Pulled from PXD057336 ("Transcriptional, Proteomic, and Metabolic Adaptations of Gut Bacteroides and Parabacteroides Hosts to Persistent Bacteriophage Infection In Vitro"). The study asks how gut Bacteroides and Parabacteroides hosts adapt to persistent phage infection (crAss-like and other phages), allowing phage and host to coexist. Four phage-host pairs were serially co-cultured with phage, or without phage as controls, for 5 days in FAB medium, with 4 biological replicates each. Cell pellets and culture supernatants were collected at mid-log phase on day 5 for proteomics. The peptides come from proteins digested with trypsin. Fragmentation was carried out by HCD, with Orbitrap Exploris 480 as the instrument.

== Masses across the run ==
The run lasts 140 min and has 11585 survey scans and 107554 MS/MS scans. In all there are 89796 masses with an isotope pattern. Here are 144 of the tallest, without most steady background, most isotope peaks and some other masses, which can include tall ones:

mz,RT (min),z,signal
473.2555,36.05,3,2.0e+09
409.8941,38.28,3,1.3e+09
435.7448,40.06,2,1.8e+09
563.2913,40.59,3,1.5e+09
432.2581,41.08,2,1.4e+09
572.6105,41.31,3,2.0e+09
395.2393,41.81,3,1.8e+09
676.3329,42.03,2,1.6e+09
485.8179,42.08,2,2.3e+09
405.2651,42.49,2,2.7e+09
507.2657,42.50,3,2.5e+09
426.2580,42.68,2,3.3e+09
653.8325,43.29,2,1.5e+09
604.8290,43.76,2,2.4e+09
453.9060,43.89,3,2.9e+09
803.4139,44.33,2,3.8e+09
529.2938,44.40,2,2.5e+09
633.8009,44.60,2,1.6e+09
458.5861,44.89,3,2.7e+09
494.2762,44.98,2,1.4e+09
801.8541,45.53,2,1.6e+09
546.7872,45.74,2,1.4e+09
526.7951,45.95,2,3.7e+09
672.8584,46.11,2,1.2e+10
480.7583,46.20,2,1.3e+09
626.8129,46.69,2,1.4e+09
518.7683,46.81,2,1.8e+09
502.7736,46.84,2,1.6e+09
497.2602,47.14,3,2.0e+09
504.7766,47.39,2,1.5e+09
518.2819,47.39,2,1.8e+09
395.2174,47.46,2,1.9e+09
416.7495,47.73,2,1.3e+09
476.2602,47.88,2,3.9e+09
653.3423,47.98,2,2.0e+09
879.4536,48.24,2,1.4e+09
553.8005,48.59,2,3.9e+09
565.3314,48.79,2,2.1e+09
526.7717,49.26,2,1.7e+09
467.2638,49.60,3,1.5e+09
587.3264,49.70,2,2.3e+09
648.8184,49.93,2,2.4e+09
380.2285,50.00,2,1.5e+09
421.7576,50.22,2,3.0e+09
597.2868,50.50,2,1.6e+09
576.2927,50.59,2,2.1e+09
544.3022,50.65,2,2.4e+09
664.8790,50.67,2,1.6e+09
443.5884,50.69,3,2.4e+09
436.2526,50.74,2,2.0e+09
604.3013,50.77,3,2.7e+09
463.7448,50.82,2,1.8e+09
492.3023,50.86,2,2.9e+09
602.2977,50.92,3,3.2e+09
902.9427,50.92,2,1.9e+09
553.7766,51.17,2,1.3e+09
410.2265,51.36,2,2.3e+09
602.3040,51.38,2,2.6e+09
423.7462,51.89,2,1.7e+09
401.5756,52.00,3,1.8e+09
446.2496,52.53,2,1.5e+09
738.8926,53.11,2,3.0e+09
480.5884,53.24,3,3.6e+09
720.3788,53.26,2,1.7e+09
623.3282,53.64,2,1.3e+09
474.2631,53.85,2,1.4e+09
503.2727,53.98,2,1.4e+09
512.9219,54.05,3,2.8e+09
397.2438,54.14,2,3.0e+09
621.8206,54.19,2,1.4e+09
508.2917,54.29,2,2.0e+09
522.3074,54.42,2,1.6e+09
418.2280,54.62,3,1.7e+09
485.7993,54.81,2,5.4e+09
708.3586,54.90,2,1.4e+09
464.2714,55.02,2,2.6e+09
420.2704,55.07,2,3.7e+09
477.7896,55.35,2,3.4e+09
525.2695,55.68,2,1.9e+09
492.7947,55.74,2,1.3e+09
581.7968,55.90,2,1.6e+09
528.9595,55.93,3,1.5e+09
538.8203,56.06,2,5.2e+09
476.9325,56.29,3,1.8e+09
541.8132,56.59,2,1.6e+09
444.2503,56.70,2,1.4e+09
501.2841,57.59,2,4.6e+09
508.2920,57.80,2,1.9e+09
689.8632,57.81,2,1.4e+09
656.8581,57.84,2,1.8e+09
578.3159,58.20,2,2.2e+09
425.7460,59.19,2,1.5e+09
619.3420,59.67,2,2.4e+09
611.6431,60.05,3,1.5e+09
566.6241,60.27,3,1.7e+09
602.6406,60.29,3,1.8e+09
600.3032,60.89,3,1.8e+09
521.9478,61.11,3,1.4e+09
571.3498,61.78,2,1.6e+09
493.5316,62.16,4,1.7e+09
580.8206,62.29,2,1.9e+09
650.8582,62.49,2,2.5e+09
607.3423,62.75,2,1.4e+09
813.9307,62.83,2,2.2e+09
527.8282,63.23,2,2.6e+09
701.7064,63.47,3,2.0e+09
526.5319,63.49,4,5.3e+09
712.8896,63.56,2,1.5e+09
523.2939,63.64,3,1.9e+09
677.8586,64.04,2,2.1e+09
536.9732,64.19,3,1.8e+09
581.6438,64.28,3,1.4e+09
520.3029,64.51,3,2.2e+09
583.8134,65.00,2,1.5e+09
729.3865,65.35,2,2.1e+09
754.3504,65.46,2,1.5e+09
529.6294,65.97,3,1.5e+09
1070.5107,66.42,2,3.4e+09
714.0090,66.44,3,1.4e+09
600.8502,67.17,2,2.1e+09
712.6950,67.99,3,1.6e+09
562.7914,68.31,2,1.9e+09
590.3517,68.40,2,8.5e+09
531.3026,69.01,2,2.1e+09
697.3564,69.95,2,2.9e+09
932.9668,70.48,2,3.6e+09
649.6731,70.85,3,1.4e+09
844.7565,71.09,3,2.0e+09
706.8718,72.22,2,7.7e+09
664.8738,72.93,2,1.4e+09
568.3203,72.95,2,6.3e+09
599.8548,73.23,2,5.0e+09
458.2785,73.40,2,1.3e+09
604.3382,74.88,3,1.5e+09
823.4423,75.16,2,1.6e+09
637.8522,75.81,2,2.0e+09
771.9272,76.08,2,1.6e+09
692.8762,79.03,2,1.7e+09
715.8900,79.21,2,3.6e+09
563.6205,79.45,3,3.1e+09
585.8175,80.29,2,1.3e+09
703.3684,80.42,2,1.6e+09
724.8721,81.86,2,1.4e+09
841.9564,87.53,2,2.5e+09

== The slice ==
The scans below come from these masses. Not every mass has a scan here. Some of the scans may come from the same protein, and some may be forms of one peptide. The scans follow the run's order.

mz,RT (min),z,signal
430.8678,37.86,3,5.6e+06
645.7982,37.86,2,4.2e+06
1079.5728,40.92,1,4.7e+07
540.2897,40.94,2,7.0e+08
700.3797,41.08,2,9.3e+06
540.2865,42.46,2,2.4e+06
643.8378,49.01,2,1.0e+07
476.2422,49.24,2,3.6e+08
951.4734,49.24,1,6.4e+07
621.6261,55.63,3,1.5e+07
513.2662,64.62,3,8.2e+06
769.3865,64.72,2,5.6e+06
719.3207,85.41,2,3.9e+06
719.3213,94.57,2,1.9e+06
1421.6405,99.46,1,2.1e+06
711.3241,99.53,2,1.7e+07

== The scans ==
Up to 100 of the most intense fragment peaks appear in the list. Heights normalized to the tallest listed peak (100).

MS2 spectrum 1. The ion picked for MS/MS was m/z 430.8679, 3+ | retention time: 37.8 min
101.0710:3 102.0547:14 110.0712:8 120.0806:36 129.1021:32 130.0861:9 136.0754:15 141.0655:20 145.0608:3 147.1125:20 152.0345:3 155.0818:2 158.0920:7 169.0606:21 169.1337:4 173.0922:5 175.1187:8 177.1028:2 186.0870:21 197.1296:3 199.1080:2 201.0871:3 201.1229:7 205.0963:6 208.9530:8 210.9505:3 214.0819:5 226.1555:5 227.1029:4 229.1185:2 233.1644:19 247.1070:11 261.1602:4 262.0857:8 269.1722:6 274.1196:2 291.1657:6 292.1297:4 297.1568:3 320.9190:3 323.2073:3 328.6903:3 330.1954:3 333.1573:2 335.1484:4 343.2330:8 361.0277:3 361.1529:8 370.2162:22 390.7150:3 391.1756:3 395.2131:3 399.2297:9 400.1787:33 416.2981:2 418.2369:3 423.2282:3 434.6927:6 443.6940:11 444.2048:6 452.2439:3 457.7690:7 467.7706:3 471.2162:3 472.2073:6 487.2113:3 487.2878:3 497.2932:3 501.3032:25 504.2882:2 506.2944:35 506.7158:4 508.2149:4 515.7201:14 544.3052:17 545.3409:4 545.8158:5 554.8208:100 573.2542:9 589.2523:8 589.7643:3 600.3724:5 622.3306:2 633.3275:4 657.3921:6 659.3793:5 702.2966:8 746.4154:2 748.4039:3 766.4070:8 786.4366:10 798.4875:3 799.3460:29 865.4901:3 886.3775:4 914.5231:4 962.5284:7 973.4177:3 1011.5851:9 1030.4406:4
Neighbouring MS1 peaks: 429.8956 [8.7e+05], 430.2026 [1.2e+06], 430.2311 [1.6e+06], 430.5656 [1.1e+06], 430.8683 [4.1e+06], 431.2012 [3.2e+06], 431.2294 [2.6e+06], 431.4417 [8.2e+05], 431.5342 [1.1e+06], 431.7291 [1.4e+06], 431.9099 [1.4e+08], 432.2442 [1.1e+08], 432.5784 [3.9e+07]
Explained peaks:
mz,ion
175.1187,y1 +R
335.1484,y2 +C[+57.0215]
472.2073,y3 +H
573.2542,y4 +T
702.2966,y5 +E
799.3460,y6 +P
400.1787,y6²⁺
886.3775,y7 +S
443.6940,y7²⁺
973.4177,y8 +S
487.2113,y8²⁺
1030.4406,y9 +G
515.7201,y9²⁺
589.2523,y10²⁺ +F
261.1602,b2 +IF
158.0920,y1-NH3
391.1756,y6-H2O²⁺
434.6927,y7-H2O²⁺
506.7158,y9-H2O²⁺
233.1644,a2
274.1196,int FGS-H2O
292.1297,int FGS
102.0547,Imm-E
110.0712,Imm-H
120.0806,Imm-F
Possible identities:
#1 IFGSSPETHC[+57.0215]R [99%]
Protein: Anthranilate synthase component 1 (trpE, A0A6N2UMN4, Bacteroides intestinalis)
Probable co-eluting peptide: M[+15.9949]NVPISGK/2 at m/z 431.23, with y1 147.1125, b2 262.0857, y3 291.1657, b3 361.1529, y5 501.3032, y6 600.3724

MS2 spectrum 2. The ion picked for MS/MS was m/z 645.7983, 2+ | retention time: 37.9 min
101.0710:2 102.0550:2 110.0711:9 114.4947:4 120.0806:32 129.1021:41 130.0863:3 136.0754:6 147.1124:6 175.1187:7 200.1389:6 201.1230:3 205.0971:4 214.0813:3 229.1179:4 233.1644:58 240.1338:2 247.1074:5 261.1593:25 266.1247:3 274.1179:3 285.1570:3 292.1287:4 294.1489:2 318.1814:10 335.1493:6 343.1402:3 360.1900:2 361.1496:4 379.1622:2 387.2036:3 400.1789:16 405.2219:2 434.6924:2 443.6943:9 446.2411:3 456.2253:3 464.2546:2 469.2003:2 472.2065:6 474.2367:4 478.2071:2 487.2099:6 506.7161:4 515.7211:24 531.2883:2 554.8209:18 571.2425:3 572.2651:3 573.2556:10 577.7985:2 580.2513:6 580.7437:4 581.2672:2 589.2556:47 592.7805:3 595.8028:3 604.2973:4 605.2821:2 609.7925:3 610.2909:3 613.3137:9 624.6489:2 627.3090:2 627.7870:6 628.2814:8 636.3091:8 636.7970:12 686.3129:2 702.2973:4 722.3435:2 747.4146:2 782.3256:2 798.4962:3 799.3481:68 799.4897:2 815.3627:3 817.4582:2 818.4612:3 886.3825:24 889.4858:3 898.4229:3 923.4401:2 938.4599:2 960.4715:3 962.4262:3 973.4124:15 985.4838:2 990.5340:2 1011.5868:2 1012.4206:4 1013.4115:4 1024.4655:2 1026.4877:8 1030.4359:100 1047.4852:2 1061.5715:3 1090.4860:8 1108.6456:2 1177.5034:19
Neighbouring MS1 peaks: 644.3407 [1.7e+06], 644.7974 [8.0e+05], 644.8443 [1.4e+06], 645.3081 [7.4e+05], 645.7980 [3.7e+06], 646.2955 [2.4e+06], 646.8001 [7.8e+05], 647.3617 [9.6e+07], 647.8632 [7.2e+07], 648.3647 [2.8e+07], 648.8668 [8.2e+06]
The same neutral mass as scan 1, in a different charge state and at about the same time. Shared peaks include that scan's y6²⁺, y7, y7²⁺, y8, y8²⁺, y9, y9²⁺ and y10²⁺.
Explained peaks:
mz,ion
175.1187,y1 +R
335.1493,y2 +C[+57.0215]
472.2065,y3 +H
573.2556,y4 +T
702.2973,y5 +E
799.3481,y6 +P
400.1789,y6²⁺
886.3825,y7 +S
443.6943,y7²⁺
973.4124,y8 +S
487.2099,y8²⁺
1030.4359,y9 +G
515.7211,y9²⁺
1177.5034,y10 +F
589.2556,y10²⁺
261.1593,b2 +IF
318.1814,b3 +G
343.1402,y5-NH3²⁺
782.3256,y6-NH3
434.6924,y7-H2O²⁺
478.2071,y8-H2O²⁺
1012.4206,y9-H2O
1013.4115,y9-NH3
506.7161,y9-H2O²⁺
580.2513,y10-H2O²⁺
580.7437,y10-NH3²⁺
387.2036,b4-H2O
474.2367,b5-H2O
233.1644,a2
636.7970,precursor-H2O²⁺
205.0971,int FG
274.1179,int FGS-H2O
292.1287,int FGS
379.1622,int FGSS
102.0550,Imm-E
110.0711,Imm-H
120.0806,Imm-F
Possible identities:
#1 IFGSSPETHC[+57.0215]R [99%]
Protein: Anthranilate synthase component 1 (trpE, A0A6N2UMN4, Bacteroides intestinalis)

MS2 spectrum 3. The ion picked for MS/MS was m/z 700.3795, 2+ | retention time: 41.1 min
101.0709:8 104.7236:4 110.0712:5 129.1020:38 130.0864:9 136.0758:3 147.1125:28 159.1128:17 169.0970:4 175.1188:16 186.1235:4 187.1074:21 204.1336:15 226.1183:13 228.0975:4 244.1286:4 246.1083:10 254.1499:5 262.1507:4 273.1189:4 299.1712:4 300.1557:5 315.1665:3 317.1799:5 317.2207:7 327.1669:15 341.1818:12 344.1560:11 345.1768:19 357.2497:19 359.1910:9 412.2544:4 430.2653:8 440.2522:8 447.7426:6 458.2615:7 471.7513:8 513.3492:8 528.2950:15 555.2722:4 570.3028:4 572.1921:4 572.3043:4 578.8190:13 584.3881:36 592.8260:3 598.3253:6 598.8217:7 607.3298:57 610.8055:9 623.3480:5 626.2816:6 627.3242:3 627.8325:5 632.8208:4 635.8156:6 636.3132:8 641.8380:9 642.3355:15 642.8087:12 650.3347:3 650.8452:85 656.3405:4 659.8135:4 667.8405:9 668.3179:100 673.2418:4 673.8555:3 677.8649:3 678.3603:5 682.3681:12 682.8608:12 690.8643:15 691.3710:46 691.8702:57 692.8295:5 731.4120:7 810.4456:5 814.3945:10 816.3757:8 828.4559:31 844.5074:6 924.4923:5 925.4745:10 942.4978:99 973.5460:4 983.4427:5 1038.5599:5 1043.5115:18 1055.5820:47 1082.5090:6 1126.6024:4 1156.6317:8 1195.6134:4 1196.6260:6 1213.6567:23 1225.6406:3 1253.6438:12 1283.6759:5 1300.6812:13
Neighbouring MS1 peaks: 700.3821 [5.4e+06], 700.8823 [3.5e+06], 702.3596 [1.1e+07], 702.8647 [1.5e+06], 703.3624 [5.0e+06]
Explained peaks:
mz,ion
147.1125,y1 +K
357.2497,y3 +PI
513.3492,y4 +R
584.3881,y5 +A
828.4559,y7 +ED
942.4978,y8 +N
471.7513,y8²⁺
1055.5820,y9 +L
528.2950,y9²⁺
1156.6317,y10 +T
578.8190,y10²⁺
1213.6567,y11 +G
607.3298,y11²⁺
1300.6812,y12 +S
650.8452,y12²⁺
187.1074,b2 +VS
244.1286,b3 +G
345.1768,b4 +T
458.2615,b5 +L
572.3043,b6 +N
816.3757,b8 +ED
1043.5115,b10 +AR
1253.6438,b12 +PI
627.3242,b12²⁺
129.1020,y1-H2O
130.0864,y1-NH3
810.4456,y7-H2O
924.4923,y8-H2O
925.4745,y8-NH3
1038.5599,y9-NH3
570.3028,y10-NH3²⁺
1196.6260,y11-NH3
598.3253,y11-H2O²⁺
598.8217,y11-NH3²⁺
641.8380,y12-H2O²⁺
642.3355,y12-NH3²⁺
169.0970,b2-H2O
226.1183,b3-H2O
327.1669,b4-H2O
440.2522,b5-H2O
555.2722,b6-NH3
159.1128,a2
317.1799,a4
430.2653,a5
691.3710,precursor-H2O²⁺
691.8702,precursor-NH3²⁺
228.0975,int SGT-H2O
246.1083,int SGT
359.1910,int SGTL
Possible identities:
#1 VSGTLNEDARPIK [99%]
Protein: Anthranilate synthase component 1 (trpE, A0A6N2UMN4, Bacteroides intestinalis)

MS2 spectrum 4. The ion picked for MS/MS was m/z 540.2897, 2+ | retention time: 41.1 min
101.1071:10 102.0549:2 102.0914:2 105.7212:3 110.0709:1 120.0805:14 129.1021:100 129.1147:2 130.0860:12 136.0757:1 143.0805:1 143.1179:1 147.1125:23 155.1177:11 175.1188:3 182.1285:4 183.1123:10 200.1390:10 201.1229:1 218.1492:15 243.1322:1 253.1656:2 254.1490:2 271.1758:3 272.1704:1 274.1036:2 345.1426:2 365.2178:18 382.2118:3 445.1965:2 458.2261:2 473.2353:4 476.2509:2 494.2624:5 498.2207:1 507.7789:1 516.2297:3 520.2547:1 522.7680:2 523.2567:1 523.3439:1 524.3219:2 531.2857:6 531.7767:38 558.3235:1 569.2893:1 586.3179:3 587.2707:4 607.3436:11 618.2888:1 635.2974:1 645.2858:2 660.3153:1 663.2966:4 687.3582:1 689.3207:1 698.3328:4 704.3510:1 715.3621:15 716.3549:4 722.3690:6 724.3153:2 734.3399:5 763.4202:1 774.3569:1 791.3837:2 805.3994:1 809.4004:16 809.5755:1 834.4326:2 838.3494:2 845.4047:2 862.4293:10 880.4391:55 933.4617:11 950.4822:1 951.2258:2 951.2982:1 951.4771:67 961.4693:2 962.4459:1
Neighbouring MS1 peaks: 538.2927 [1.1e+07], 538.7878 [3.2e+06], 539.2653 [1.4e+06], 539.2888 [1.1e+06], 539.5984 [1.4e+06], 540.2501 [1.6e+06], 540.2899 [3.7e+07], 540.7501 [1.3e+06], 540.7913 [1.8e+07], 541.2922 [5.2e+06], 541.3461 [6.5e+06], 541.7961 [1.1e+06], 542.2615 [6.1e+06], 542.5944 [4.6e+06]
Explained peaks:
mz,ion
147.1125,y1 +K
218.1492,y2 +A
365.2178,y3 +F
494.2624,y4 +E
607.3436,y5 +L
722.3690,y6 +D
809.4004,y7 +S
880.4391,y8 +A
951.4771,y9 +A
200.1390,b2 +KA
271.1758,b3 +A
473.2353,b5 +SD
586.3179,b6 +L
715.3621,b7 +E
862.4293,b8 +F
933.4617,b9 +A
129.1021,y1-H2O
130.0860,y1-NH3
201.1229,y2-NH3
476.2509,y4-H2O
182.1285,b2-H2O
183.1123,b2-NH3
253.1656,b3-H2O
254.1490,b3-NH3
569.2893,b6-NH3
698.3328,b7-NH3
845.4047,b8-NH3
458.2261,b9-H2O²⁺
101.1071,a1
558.3235,a6
834.4326,a8
531.2857,precursor-H2O²⁺
531.7767,precursor-NH3²⁺
143.0805,int AA
243.1322,int LE
274.1036,int ASD
345.1426,int AASD
102.0549,Imm-E
120.0805,Imm-F
Possible identities:
#1 KAASDLEFAK [99%]
Protein: Tetratricopeptide repeat protein (DWX27_16610, A0A412P5Y6, Bacteroides intestinalis)

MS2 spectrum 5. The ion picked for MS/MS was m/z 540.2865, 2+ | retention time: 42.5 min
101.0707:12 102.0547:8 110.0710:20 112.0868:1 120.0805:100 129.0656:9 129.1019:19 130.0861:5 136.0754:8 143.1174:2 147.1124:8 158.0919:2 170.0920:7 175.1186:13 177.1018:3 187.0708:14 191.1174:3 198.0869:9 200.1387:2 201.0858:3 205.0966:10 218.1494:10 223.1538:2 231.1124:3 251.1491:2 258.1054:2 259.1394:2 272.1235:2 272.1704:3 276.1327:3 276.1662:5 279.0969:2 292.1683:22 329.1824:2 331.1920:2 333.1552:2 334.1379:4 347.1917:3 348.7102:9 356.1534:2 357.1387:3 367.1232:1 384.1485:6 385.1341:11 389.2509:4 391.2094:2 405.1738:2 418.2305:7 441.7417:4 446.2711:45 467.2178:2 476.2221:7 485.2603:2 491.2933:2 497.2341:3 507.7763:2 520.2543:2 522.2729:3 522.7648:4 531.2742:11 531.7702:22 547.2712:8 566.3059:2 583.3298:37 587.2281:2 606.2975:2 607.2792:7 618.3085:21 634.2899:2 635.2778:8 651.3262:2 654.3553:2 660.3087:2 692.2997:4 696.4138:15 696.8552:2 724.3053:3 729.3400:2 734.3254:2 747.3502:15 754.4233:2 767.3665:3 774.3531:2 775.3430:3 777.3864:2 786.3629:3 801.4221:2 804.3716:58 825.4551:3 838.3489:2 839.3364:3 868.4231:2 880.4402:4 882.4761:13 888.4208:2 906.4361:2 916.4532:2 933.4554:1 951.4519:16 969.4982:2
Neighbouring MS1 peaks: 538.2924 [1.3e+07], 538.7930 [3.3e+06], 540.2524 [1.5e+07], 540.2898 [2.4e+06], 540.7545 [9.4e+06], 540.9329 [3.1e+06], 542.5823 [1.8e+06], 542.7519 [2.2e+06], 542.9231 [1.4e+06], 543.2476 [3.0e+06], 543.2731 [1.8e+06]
The same precursor as scan 4. Recurring here: scan 4's b2, y1, y2 and y8.
Explained peaks:
mz,ion
147.1124,y1 +K
218.1494,y2 +A
880.4402,y8
200.1387,b2 +KA
129.1019,y1-H2O
130.0861,y1-NH3
531.7702,precursor-NH3²⁺
102.0547,Imm-E
120.0805,Imm-F
Possible identities:
#1 KAASDLEFAK [65%]
Protein: Tetratricopeptide repeat protein (DWX27_16610, A0A412P5Y6, Bacteroides intestinalis), if the peptide is right
Probable co-eluting peptide: GAFGEAEAEAK/2 at m/z 540.25, with b2 129.0656, b3 276.1327, b4 333.1552, y3 347.1917, y4 418.2305, y5 547.2712, y6 618.3085, y7 747.3502, y8 804.3716

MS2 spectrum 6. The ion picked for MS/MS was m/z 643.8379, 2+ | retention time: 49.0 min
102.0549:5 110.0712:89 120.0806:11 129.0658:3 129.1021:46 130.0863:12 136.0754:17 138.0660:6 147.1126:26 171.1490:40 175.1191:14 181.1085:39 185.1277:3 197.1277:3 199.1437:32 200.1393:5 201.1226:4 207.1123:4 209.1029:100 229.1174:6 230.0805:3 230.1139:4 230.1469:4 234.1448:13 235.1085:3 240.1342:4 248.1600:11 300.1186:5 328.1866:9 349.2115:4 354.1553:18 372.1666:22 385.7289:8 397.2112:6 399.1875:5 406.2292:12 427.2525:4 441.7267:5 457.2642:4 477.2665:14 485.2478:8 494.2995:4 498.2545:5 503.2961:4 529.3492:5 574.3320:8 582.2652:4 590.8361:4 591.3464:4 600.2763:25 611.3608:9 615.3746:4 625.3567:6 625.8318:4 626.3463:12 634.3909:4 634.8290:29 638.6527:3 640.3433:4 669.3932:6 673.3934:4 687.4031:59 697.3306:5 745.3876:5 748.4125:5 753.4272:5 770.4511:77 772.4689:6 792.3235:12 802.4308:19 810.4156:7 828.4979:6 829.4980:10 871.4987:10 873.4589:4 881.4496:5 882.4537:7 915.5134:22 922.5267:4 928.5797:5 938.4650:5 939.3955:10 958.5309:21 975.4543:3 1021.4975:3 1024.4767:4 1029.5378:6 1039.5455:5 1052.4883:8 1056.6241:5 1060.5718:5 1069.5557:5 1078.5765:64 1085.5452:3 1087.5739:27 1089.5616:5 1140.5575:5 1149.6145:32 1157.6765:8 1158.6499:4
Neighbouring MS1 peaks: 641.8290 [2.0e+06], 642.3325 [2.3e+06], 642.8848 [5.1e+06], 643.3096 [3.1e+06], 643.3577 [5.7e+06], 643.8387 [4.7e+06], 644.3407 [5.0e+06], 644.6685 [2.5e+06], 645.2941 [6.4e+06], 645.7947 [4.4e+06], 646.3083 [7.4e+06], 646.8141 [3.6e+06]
Explained peaks:
mz,ion
147.1126,y1 +K
248.1600,y2 +T
349.2115,y3 +T
406.2292,y4 +G
477.2665,y5 +A
687.4031,y7 +PI
802.4308,y8 +D
915.5134,y9 +I
1078.5765,y10 +Y
1149.6145,y11 +A
209.1029,b2 +HA
372.1666,b3 +Y
485.2478,b4 +I
600.2763,b5 +D
697.3306,b6 +P
810.4156,b7 +I
881.4496,b8 +A
938.4650,b9 +G
1140.5575,b11 +TT
129.1021,y1-H2O
130.0863,y1-NH3
230.1469,y2-H2O
669.3932,y7-H2O
1060.5718,y10-H2O
354.1553,b3-H2O
582.2652,b5-H2O
181.1085,a2
634.8290,precursor-H2O²⁺
129.0658,int AG
185.1277,int IA
201.1226,int ID-CO
207.1123,int AY-CO
229.1174,int ID
230.1139,int AGT
235.1085,int AY
110.0712,Imm-H
136.0754,Imm-Y
Possible identities:
#1 HAYIDPIAGTTK [99%]
Protein: Anthranilate synthase component 1 (trpE, A0A6N2UMN4, Bacteroides intestinalis)
Probable co-eluting peptide: VVESTPVATAGVR/2 at m/z 643.35, with y1 175.1191, b2 199.1437, b3 328.1866, y5 503.2961, y6 574.3320, y7 673.3934, y8 770.4511, y9 871.4987, y10 958.5309, y11 1087.5739

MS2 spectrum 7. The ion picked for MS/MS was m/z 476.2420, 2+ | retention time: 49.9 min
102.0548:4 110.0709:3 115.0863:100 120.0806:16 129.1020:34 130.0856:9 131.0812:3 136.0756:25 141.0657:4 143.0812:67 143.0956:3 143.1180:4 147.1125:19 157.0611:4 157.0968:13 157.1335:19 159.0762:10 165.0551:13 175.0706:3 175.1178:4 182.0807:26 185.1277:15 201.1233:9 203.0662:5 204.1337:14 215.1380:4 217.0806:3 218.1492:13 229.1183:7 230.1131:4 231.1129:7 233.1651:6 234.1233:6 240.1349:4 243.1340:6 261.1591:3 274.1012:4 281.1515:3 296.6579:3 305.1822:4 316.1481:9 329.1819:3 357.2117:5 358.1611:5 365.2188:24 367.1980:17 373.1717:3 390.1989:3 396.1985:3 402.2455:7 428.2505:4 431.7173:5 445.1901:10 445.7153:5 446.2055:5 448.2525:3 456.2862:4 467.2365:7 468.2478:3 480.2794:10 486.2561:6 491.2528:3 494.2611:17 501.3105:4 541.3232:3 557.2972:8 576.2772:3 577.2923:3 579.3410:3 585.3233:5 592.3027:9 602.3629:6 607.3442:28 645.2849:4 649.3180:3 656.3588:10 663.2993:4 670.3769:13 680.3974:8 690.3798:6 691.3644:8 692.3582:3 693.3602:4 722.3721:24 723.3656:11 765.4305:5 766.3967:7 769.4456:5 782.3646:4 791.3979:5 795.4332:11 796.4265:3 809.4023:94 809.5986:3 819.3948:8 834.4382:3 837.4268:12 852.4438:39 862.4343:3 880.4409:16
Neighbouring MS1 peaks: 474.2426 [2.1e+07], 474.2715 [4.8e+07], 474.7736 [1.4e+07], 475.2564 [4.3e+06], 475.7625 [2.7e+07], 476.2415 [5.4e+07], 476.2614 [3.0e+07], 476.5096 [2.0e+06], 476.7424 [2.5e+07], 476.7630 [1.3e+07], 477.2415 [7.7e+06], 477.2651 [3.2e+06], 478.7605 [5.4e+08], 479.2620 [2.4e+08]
Compared with scan 4, this peptide measures about 128.10 Da lighter. The peaks in common include that scan's y1, y2, y3, y4, y5, y6, y7 and y8. Moved by the same mass: scan 4's b3 to 143.0812 (b2 here).
Explained peaks:
mz,ion
147.1125,y1 +K
218.1492,y2 +A
365.2188,y3 +F
494.2611,y4 +E
607.3442,y5 +L
722.3721,y6 +D
809.4023,y7 +S
880.4409,y8 +A
143.0812,b2 +AA
230.1131,b3 +S
129.1020,y1-H2O
130.0856,y1-NH3
201.1233,y2-NH3
791.3979,y7-H2O
396.1985,y7-H2O²⁺
862.4343,y8-H2O
431.7173,y8-H2O²⁺
115.0863,a2
467.2365,precursor-H2O²⁺
131.0812,int AS-CO
141.0657,int AS-H2O
159.0762,int AS
175.0706,int SD-CO
203.0662,int SD
215.1380,int LE-CO
229.1183,int DL
243.1340,int LE
274.1012,int ASD
316.1481,int SDL
358.1611,int DLE
390.1989,int LEF
445.1901,int SDLE
102.0548,Imm-E
120.0806,Imm-F
Possible identities:
#1 AASDLEFAK [99%]
Protein: Tetratricopeptide repeat protein (DWX27_16610, A0A412P5Y6, Bacteroides intestinalis)
Probable co-eluting peptide: VGDTVLYGK/2 at m/z 476.26, with b2 157.0968, y2 204.1337, y3 367.1980, b4 373.1717, y4 480.2794, b6 585.3233, y6 680.3974, y8 852.4438

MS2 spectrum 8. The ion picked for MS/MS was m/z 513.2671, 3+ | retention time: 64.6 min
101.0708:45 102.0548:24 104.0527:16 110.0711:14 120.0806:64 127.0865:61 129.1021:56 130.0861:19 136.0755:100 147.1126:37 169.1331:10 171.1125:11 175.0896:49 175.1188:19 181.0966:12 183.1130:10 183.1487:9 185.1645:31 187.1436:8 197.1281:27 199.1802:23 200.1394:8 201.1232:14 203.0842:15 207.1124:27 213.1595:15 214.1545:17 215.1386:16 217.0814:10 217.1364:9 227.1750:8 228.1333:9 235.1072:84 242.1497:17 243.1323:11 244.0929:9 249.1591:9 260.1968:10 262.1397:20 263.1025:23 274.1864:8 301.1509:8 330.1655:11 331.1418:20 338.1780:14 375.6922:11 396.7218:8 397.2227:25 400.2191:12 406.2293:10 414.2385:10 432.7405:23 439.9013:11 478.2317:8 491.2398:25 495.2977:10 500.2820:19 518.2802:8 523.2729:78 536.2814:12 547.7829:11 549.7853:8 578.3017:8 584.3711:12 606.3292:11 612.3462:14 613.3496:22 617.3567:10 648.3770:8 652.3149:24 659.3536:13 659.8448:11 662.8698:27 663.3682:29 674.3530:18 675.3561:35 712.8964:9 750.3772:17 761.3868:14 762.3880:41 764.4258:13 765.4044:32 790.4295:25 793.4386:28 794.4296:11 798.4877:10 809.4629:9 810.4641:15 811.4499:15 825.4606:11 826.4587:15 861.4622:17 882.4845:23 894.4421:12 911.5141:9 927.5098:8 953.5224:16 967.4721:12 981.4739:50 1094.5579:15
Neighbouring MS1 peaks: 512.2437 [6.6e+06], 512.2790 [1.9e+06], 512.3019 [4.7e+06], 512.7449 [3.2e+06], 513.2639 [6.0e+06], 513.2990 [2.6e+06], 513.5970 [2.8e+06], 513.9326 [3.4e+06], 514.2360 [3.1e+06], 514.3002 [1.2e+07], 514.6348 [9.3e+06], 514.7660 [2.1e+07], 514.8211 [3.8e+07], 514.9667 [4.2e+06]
Explained peaks:
mz,ion
175.1188,y1 +R
523.2729,y4 +PHN
262.1397,y4²⁺
652.3149,y5 +E
765.4044,y6 +L
894.4421,y7 +E
981.4739,y8 +S
491.2398,y8²⁺
1094.5579,y9 +I
547.7829,y9²⁺
203.0842,b2 +AM
331.1418,b3 +Q
659.3536,y11-H2O²⁺
659.8448,y11-NH3²⁺
175.0896,a2
330.1655,int ISE
101.0708,Imm-Q
102.0548,Imm-E
104.0527,Imm-M
110.0711,Imm-H
Possible identities:
#1 AMQLISELEPHNR [95%]
Protein: Anthranilate synthase component 1 (trpE, A0A6N2UMN4, Bacteroides intestinalis)

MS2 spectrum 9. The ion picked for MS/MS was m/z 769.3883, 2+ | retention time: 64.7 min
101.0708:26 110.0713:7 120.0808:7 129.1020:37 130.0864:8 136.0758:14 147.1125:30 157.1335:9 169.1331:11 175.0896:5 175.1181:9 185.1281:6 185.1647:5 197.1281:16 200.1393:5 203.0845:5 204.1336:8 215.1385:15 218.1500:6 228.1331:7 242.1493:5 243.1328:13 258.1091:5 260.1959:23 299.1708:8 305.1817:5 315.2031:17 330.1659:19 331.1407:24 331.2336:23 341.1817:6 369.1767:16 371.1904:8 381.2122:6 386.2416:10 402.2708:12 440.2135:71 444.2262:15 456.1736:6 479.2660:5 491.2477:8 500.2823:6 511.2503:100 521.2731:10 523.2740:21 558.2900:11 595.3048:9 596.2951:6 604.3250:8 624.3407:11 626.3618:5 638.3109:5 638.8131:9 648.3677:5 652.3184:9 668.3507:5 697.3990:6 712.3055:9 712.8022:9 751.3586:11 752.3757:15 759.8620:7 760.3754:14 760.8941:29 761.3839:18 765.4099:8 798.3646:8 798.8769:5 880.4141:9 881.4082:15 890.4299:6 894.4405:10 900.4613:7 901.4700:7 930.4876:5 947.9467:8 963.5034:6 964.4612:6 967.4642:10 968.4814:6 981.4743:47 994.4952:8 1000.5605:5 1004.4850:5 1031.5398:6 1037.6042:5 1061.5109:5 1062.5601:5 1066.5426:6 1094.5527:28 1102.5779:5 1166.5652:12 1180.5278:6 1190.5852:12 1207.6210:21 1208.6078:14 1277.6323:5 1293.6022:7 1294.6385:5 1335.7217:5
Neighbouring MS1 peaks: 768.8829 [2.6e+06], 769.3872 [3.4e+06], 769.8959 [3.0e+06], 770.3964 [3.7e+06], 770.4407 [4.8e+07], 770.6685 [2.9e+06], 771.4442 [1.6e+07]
Same neutral mass as scan 8, in a different charge state and at about the same time. Recurring here: scan 8's y1, y4, y5, y6, y7, y8, y8²⁺ and y9.
Explained peaks:
mz,ion
175.1181,y1 +R
523.2740,y4 +PHN
652.3184,y5 +E
765.4099,y6 +L
894.4405,y7 +E
981.4743,y8 +S
491.2477,y8²⁺
1094.5527,y9 +I
1207.6210,y10 +L
604.3250,y10²⁺
1335.7217,y11 +Q
668.3507,y11²⁺
203.0845,b2 +AM
331.1407,b3 +Q
444.2262,b4 +L
964.4612,y8-NH3
175.0896,a2
760.3754,precursor-H2O²⁺
760.8941,precursor-NH3²⁺
330.1659,int ISE
101.0708,Imm-Q
110.0713,Imm-H
Possible identities:
#1 AMQLISELEPHNR [95%]
Protein: Anthranilate synthase component 1 (trpE, A0A6N2UMN4, Bacteroides intestinalis)

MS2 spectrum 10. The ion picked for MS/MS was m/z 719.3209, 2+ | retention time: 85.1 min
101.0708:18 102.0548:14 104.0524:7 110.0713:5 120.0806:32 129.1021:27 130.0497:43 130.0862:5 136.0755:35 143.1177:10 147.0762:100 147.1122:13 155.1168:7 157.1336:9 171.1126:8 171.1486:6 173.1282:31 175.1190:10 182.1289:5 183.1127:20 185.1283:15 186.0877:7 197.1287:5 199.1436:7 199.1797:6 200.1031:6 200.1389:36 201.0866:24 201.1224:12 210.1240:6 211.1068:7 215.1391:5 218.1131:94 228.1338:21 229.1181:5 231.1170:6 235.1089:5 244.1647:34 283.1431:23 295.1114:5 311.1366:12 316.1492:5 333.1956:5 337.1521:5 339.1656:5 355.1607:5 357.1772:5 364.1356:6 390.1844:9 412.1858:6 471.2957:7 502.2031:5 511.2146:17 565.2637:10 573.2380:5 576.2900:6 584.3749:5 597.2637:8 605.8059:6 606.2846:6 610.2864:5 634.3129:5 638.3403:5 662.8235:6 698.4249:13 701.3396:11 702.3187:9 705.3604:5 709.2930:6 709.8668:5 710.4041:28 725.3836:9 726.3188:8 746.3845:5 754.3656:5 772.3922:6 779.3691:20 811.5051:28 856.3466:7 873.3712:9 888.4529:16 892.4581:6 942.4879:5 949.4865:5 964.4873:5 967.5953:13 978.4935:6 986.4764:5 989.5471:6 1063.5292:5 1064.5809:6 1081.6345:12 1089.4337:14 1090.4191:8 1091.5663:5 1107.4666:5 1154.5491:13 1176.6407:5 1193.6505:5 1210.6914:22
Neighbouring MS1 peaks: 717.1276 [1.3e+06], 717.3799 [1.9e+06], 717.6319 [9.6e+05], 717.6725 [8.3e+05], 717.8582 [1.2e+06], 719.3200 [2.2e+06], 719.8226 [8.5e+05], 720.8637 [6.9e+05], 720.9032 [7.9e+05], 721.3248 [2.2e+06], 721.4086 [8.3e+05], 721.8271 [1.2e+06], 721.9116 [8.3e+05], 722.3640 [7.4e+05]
Explained peaks:
mz,ion
147.0762,y1 +Q
218.1131,y2 +A
565.2637,y5 +M[+15.9949]SI
311.1366,b2 +YF
412.1858,b3 +T
597.2637,b5 +NA
726.3188,b6 +E
873.3712,b7 +F
130.0497,y1-NH3
200.1031,y2-H2O
201.0866,y2-NH3
709.2930,b6-NH3
856.3466,b7-NH3
1089.4337,b9-H2O
1090.4191,b9-NH3
283.1431,a2
101.0708,Imm-Q
102.0548,Imm-E
104.0524,Imm-M
120.0806,Imm-F
136.0755,Imm-Y
Possible identities:
#1 YFTNAEFM[+15.9949]SIAQ [99%]
Protein: Tetratricopeptide repeat protein (DWX27_16610, A0A412P5Y6, Bacteroides intestinalis)

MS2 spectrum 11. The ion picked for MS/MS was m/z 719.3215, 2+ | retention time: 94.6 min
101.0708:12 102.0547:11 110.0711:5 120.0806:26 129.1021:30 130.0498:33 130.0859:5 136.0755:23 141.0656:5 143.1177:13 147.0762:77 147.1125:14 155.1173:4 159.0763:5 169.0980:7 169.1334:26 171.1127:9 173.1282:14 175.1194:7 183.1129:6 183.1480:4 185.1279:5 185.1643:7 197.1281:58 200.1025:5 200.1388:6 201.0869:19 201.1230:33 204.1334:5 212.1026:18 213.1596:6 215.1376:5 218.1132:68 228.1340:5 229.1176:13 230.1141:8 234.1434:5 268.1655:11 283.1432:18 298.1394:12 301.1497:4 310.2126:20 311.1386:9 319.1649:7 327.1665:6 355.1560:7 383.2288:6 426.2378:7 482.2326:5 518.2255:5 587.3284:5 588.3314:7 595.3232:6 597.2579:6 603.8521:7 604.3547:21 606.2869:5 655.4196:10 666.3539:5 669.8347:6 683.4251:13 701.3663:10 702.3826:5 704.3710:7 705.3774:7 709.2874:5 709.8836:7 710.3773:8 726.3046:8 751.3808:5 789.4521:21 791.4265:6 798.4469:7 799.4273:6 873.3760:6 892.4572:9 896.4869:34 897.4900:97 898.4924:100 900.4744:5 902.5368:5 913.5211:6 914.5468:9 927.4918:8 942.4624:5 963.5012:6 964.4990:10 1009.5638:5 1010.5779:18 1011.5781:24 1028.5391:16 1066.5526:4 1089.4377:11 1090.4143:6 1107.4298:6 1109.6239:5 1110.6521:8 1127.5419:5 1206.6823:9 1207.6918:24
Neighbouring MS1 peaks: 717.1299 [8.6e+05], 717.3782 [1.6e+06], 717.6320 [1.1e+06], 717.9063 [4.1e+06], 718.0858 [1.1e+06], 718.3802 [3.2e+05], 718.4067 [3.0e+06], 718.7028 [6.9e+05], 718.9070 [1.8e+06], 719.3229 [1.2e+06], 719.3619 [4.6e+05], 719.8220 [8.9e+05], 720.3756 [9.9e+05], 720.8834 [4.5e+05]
The same precursor as scan 10, but 9 min later. Shared peaks include scan 10's b2, b6, b7, y1 and y2.
Explained peaks:
mz,ion
147.0762,y1 +Q
218.1132,y2 +A
311.1386,b2 +YF
726.3046,b6
873.3760,b7 +F
130.0498,y1-NH3
200.1025,y2-H2O
201.0869,y2-NH3
709.2874,b6-NH3
1089.4377,b9-H2O
1090.4143,b9-NH3
283.1432,a2
101.0708,Imm-Q
102.0547,Imm-E
120.0806,Imm-F
136.0755,Imm-Y
Possible identities:
#1 YFTNAEFM[+15.9949]SIAQ [99%]
Protein: Tetratricopeptide repeat protein (DWX27_16610, A0A412P5Y6, Bacteroides intestinalis)
Probable co-eluting peptide: ASAPVIPSLFAAYK/2 at m/z 717.90, with y1 147.1125, b2 159.0763, b3 230.1141, b4 327.1665, y8 896.4869, y9 1009.5638

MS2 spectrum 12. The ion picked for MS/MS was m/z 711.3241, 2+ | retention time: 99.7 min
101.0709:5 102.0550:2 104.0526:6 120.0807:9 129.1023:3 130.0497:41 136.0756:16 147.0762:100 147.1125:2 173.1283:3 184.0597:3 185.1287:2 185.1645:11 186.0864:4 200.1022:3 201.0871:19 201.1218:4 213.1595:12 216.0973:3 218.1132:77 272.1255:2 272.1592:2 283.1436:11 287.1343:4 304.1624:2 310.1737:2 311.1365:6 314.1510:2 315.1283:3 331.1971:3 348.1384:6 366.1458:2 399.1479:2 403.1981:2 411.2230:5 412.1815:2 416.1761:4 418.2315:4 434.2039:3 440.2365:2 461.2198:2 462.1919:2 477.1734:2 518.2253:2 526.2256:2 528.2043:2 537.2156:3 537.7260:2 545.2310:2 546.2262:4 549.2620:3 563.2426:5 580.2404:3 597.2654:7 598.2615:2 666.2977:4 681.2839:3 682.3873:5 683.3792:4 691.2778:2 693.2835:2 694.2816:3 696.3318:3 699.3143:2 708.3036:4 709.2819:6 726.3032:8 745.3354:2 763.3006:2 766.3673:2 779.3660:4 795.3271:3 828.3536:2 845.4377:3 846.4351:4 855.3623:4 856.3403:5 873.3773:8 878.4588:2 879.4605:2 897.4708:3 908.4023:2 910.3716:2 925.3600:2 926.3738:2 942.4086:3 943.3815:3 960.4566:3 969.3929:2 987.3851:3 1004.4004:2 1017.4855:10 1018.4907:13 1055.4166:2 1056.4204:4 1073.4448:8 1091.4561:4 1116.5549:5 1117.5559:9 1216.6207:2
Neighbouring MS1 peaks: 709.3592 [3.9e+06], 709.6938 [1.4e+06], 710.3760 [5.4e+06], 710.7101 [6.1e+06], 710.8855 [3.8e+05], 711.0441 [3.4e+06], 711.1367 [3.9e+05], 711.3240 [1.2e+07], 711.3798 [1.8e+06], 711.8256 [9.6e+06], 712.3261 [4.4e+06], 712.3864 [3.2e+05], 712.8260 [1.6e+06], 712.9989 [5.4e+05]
Against scan 10, the neutral mass is about 15.99 Da lighter. The peaks in common include that scan's b2, b3, b5, b6, b7, y1 and y2. Moved by the same mass: that scan's y5 to 549.2620.
Explained peaks:
mz,ion
147.0762,y1 +Q
218.1132,y2 +A
331.1971,y3 +I
418.2315,y4 +S
549.2620,y5 +M
696.3318,y6 +F
311.1365,b2 +YF
412.1815,b3 +T
526.2256,b4 +N
597.2654,b5 +A
726.3032,b6 +E
873.3773,b7 +F
1004.4004,b8 +M
1091.4561,b9 +S
130.0497,y1-NH3
200.1022,y2-H2O
201.0871,y2-NH3
580.2404,b5-NH3
708.3036,b6-H2O
709.2819,b6-NH3
855.3623,b7-H2O
856.3403,b7-NH3
987.3851,b8-NH3
1073.4448,b9-H2O
283.1436,a2
173.1283,int SI-CO
185.1287,int IA
186.0864,int NA
201.1218,int SI
216.0973,int TN
272.1592,int SIA
287.1343,int TNA
315.1283,int NAE
348.1384,int FMS-H2O
366.1458,int FMS
403.1981,int MSIA
416.1761,int TNAE
434.2039,int FTNA
101.0709,Imm-Q
102.0550,Imm-E
104.0526,Imm-M
120.0807,Imm-F
136.0756,Imm-Y
Possible identities:
#1 YFTNAEFMSIAQ [99%]
Protein: Tetratricopeptide repeat protein (DWX27_16610, A0A412P5Y6, Bacteroides intestinalis)
Probable co-eluting peptide: IVISQANSTVVGDYGTITYK/3 at m/z 710.38, with y1 147.1125, b2 213.1595, y2 310.1737, y3 411.2230, y7 845.4377, y8 960.4566, y9 1017.4855, y10 1116.5549

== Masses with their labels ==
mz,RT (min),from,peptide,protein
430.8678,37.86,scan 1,IFGSSPETHC[+57.0215]R,trpE
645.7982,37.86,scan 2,IFGSSPETHC[+57.0215]R,trpE
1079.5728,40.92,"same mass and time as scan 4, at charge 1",KAASDLEFAK,Tetratricopeptide repeat protein (A0A412P5Y6)
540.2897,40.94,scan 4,KAASDLEFAK,Tetratricopeptide repeat protein (A0A412P5Y6)
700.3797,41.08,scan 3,VSGTLNEDARPIK,trpE
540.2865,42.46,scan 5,KAASDLEFAK (uncertain),"Tetratricopeptide repeat protein (A0A412P5Y6), if the peptide is right"
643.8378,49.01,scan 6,HAYIDPIAGTTK,trpE
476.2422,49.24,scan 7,AASDLEFAK,Tetratricopeptide repeat protein (A0A412P5Y6)
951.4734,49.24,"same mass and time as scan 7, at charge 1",AASDLEFAK,Tetratricopeptide repeat protein (A0A412P5Y6)
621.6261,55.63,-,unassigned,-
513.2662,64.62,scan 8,AMQLISELEPHNR,trpE
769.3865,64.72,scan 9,AMQLISELEPHNR,trpE
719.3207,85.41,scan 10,YFTNAEFM[+15.9949]SIAQ,Tetratricopeptide repeat protein (A0A412P5Y6)
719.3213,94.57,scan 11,YFTNAEFM[+15.9949]SIAQ,Tetratricopeptide repeat protein (A0A412P5Y6)
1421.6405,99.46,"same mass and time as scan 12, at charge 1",YFTNAEFMSIAQ,Tetratricopeptide repeat protein (A0A412P5Y6)
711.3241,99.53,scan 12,YFTNAEFMSIAQ,Tetratricopeptide repeat protein (A0A412P5Y6)

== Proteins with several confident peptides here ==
- Scans 1, 2, 3, 6, 8 and 9: 4 peptides of Anthranilate synthase component 1 (trpE, A0A6N2UMN4, Bacteroides intestinalis). These scans cover residues 263-273, 278-289, 353-365 and 384-396 of its 466 residues.
- Scans 4, 7, 10, 11 and 12: 3 peptides of Tetratricopeptide repeat protein (DWX27_16610, A0A412P5Y6, Bacteroides intestinalis). These scans cover residues 542-563 of its 563 residues. Scan 5 may belong here too.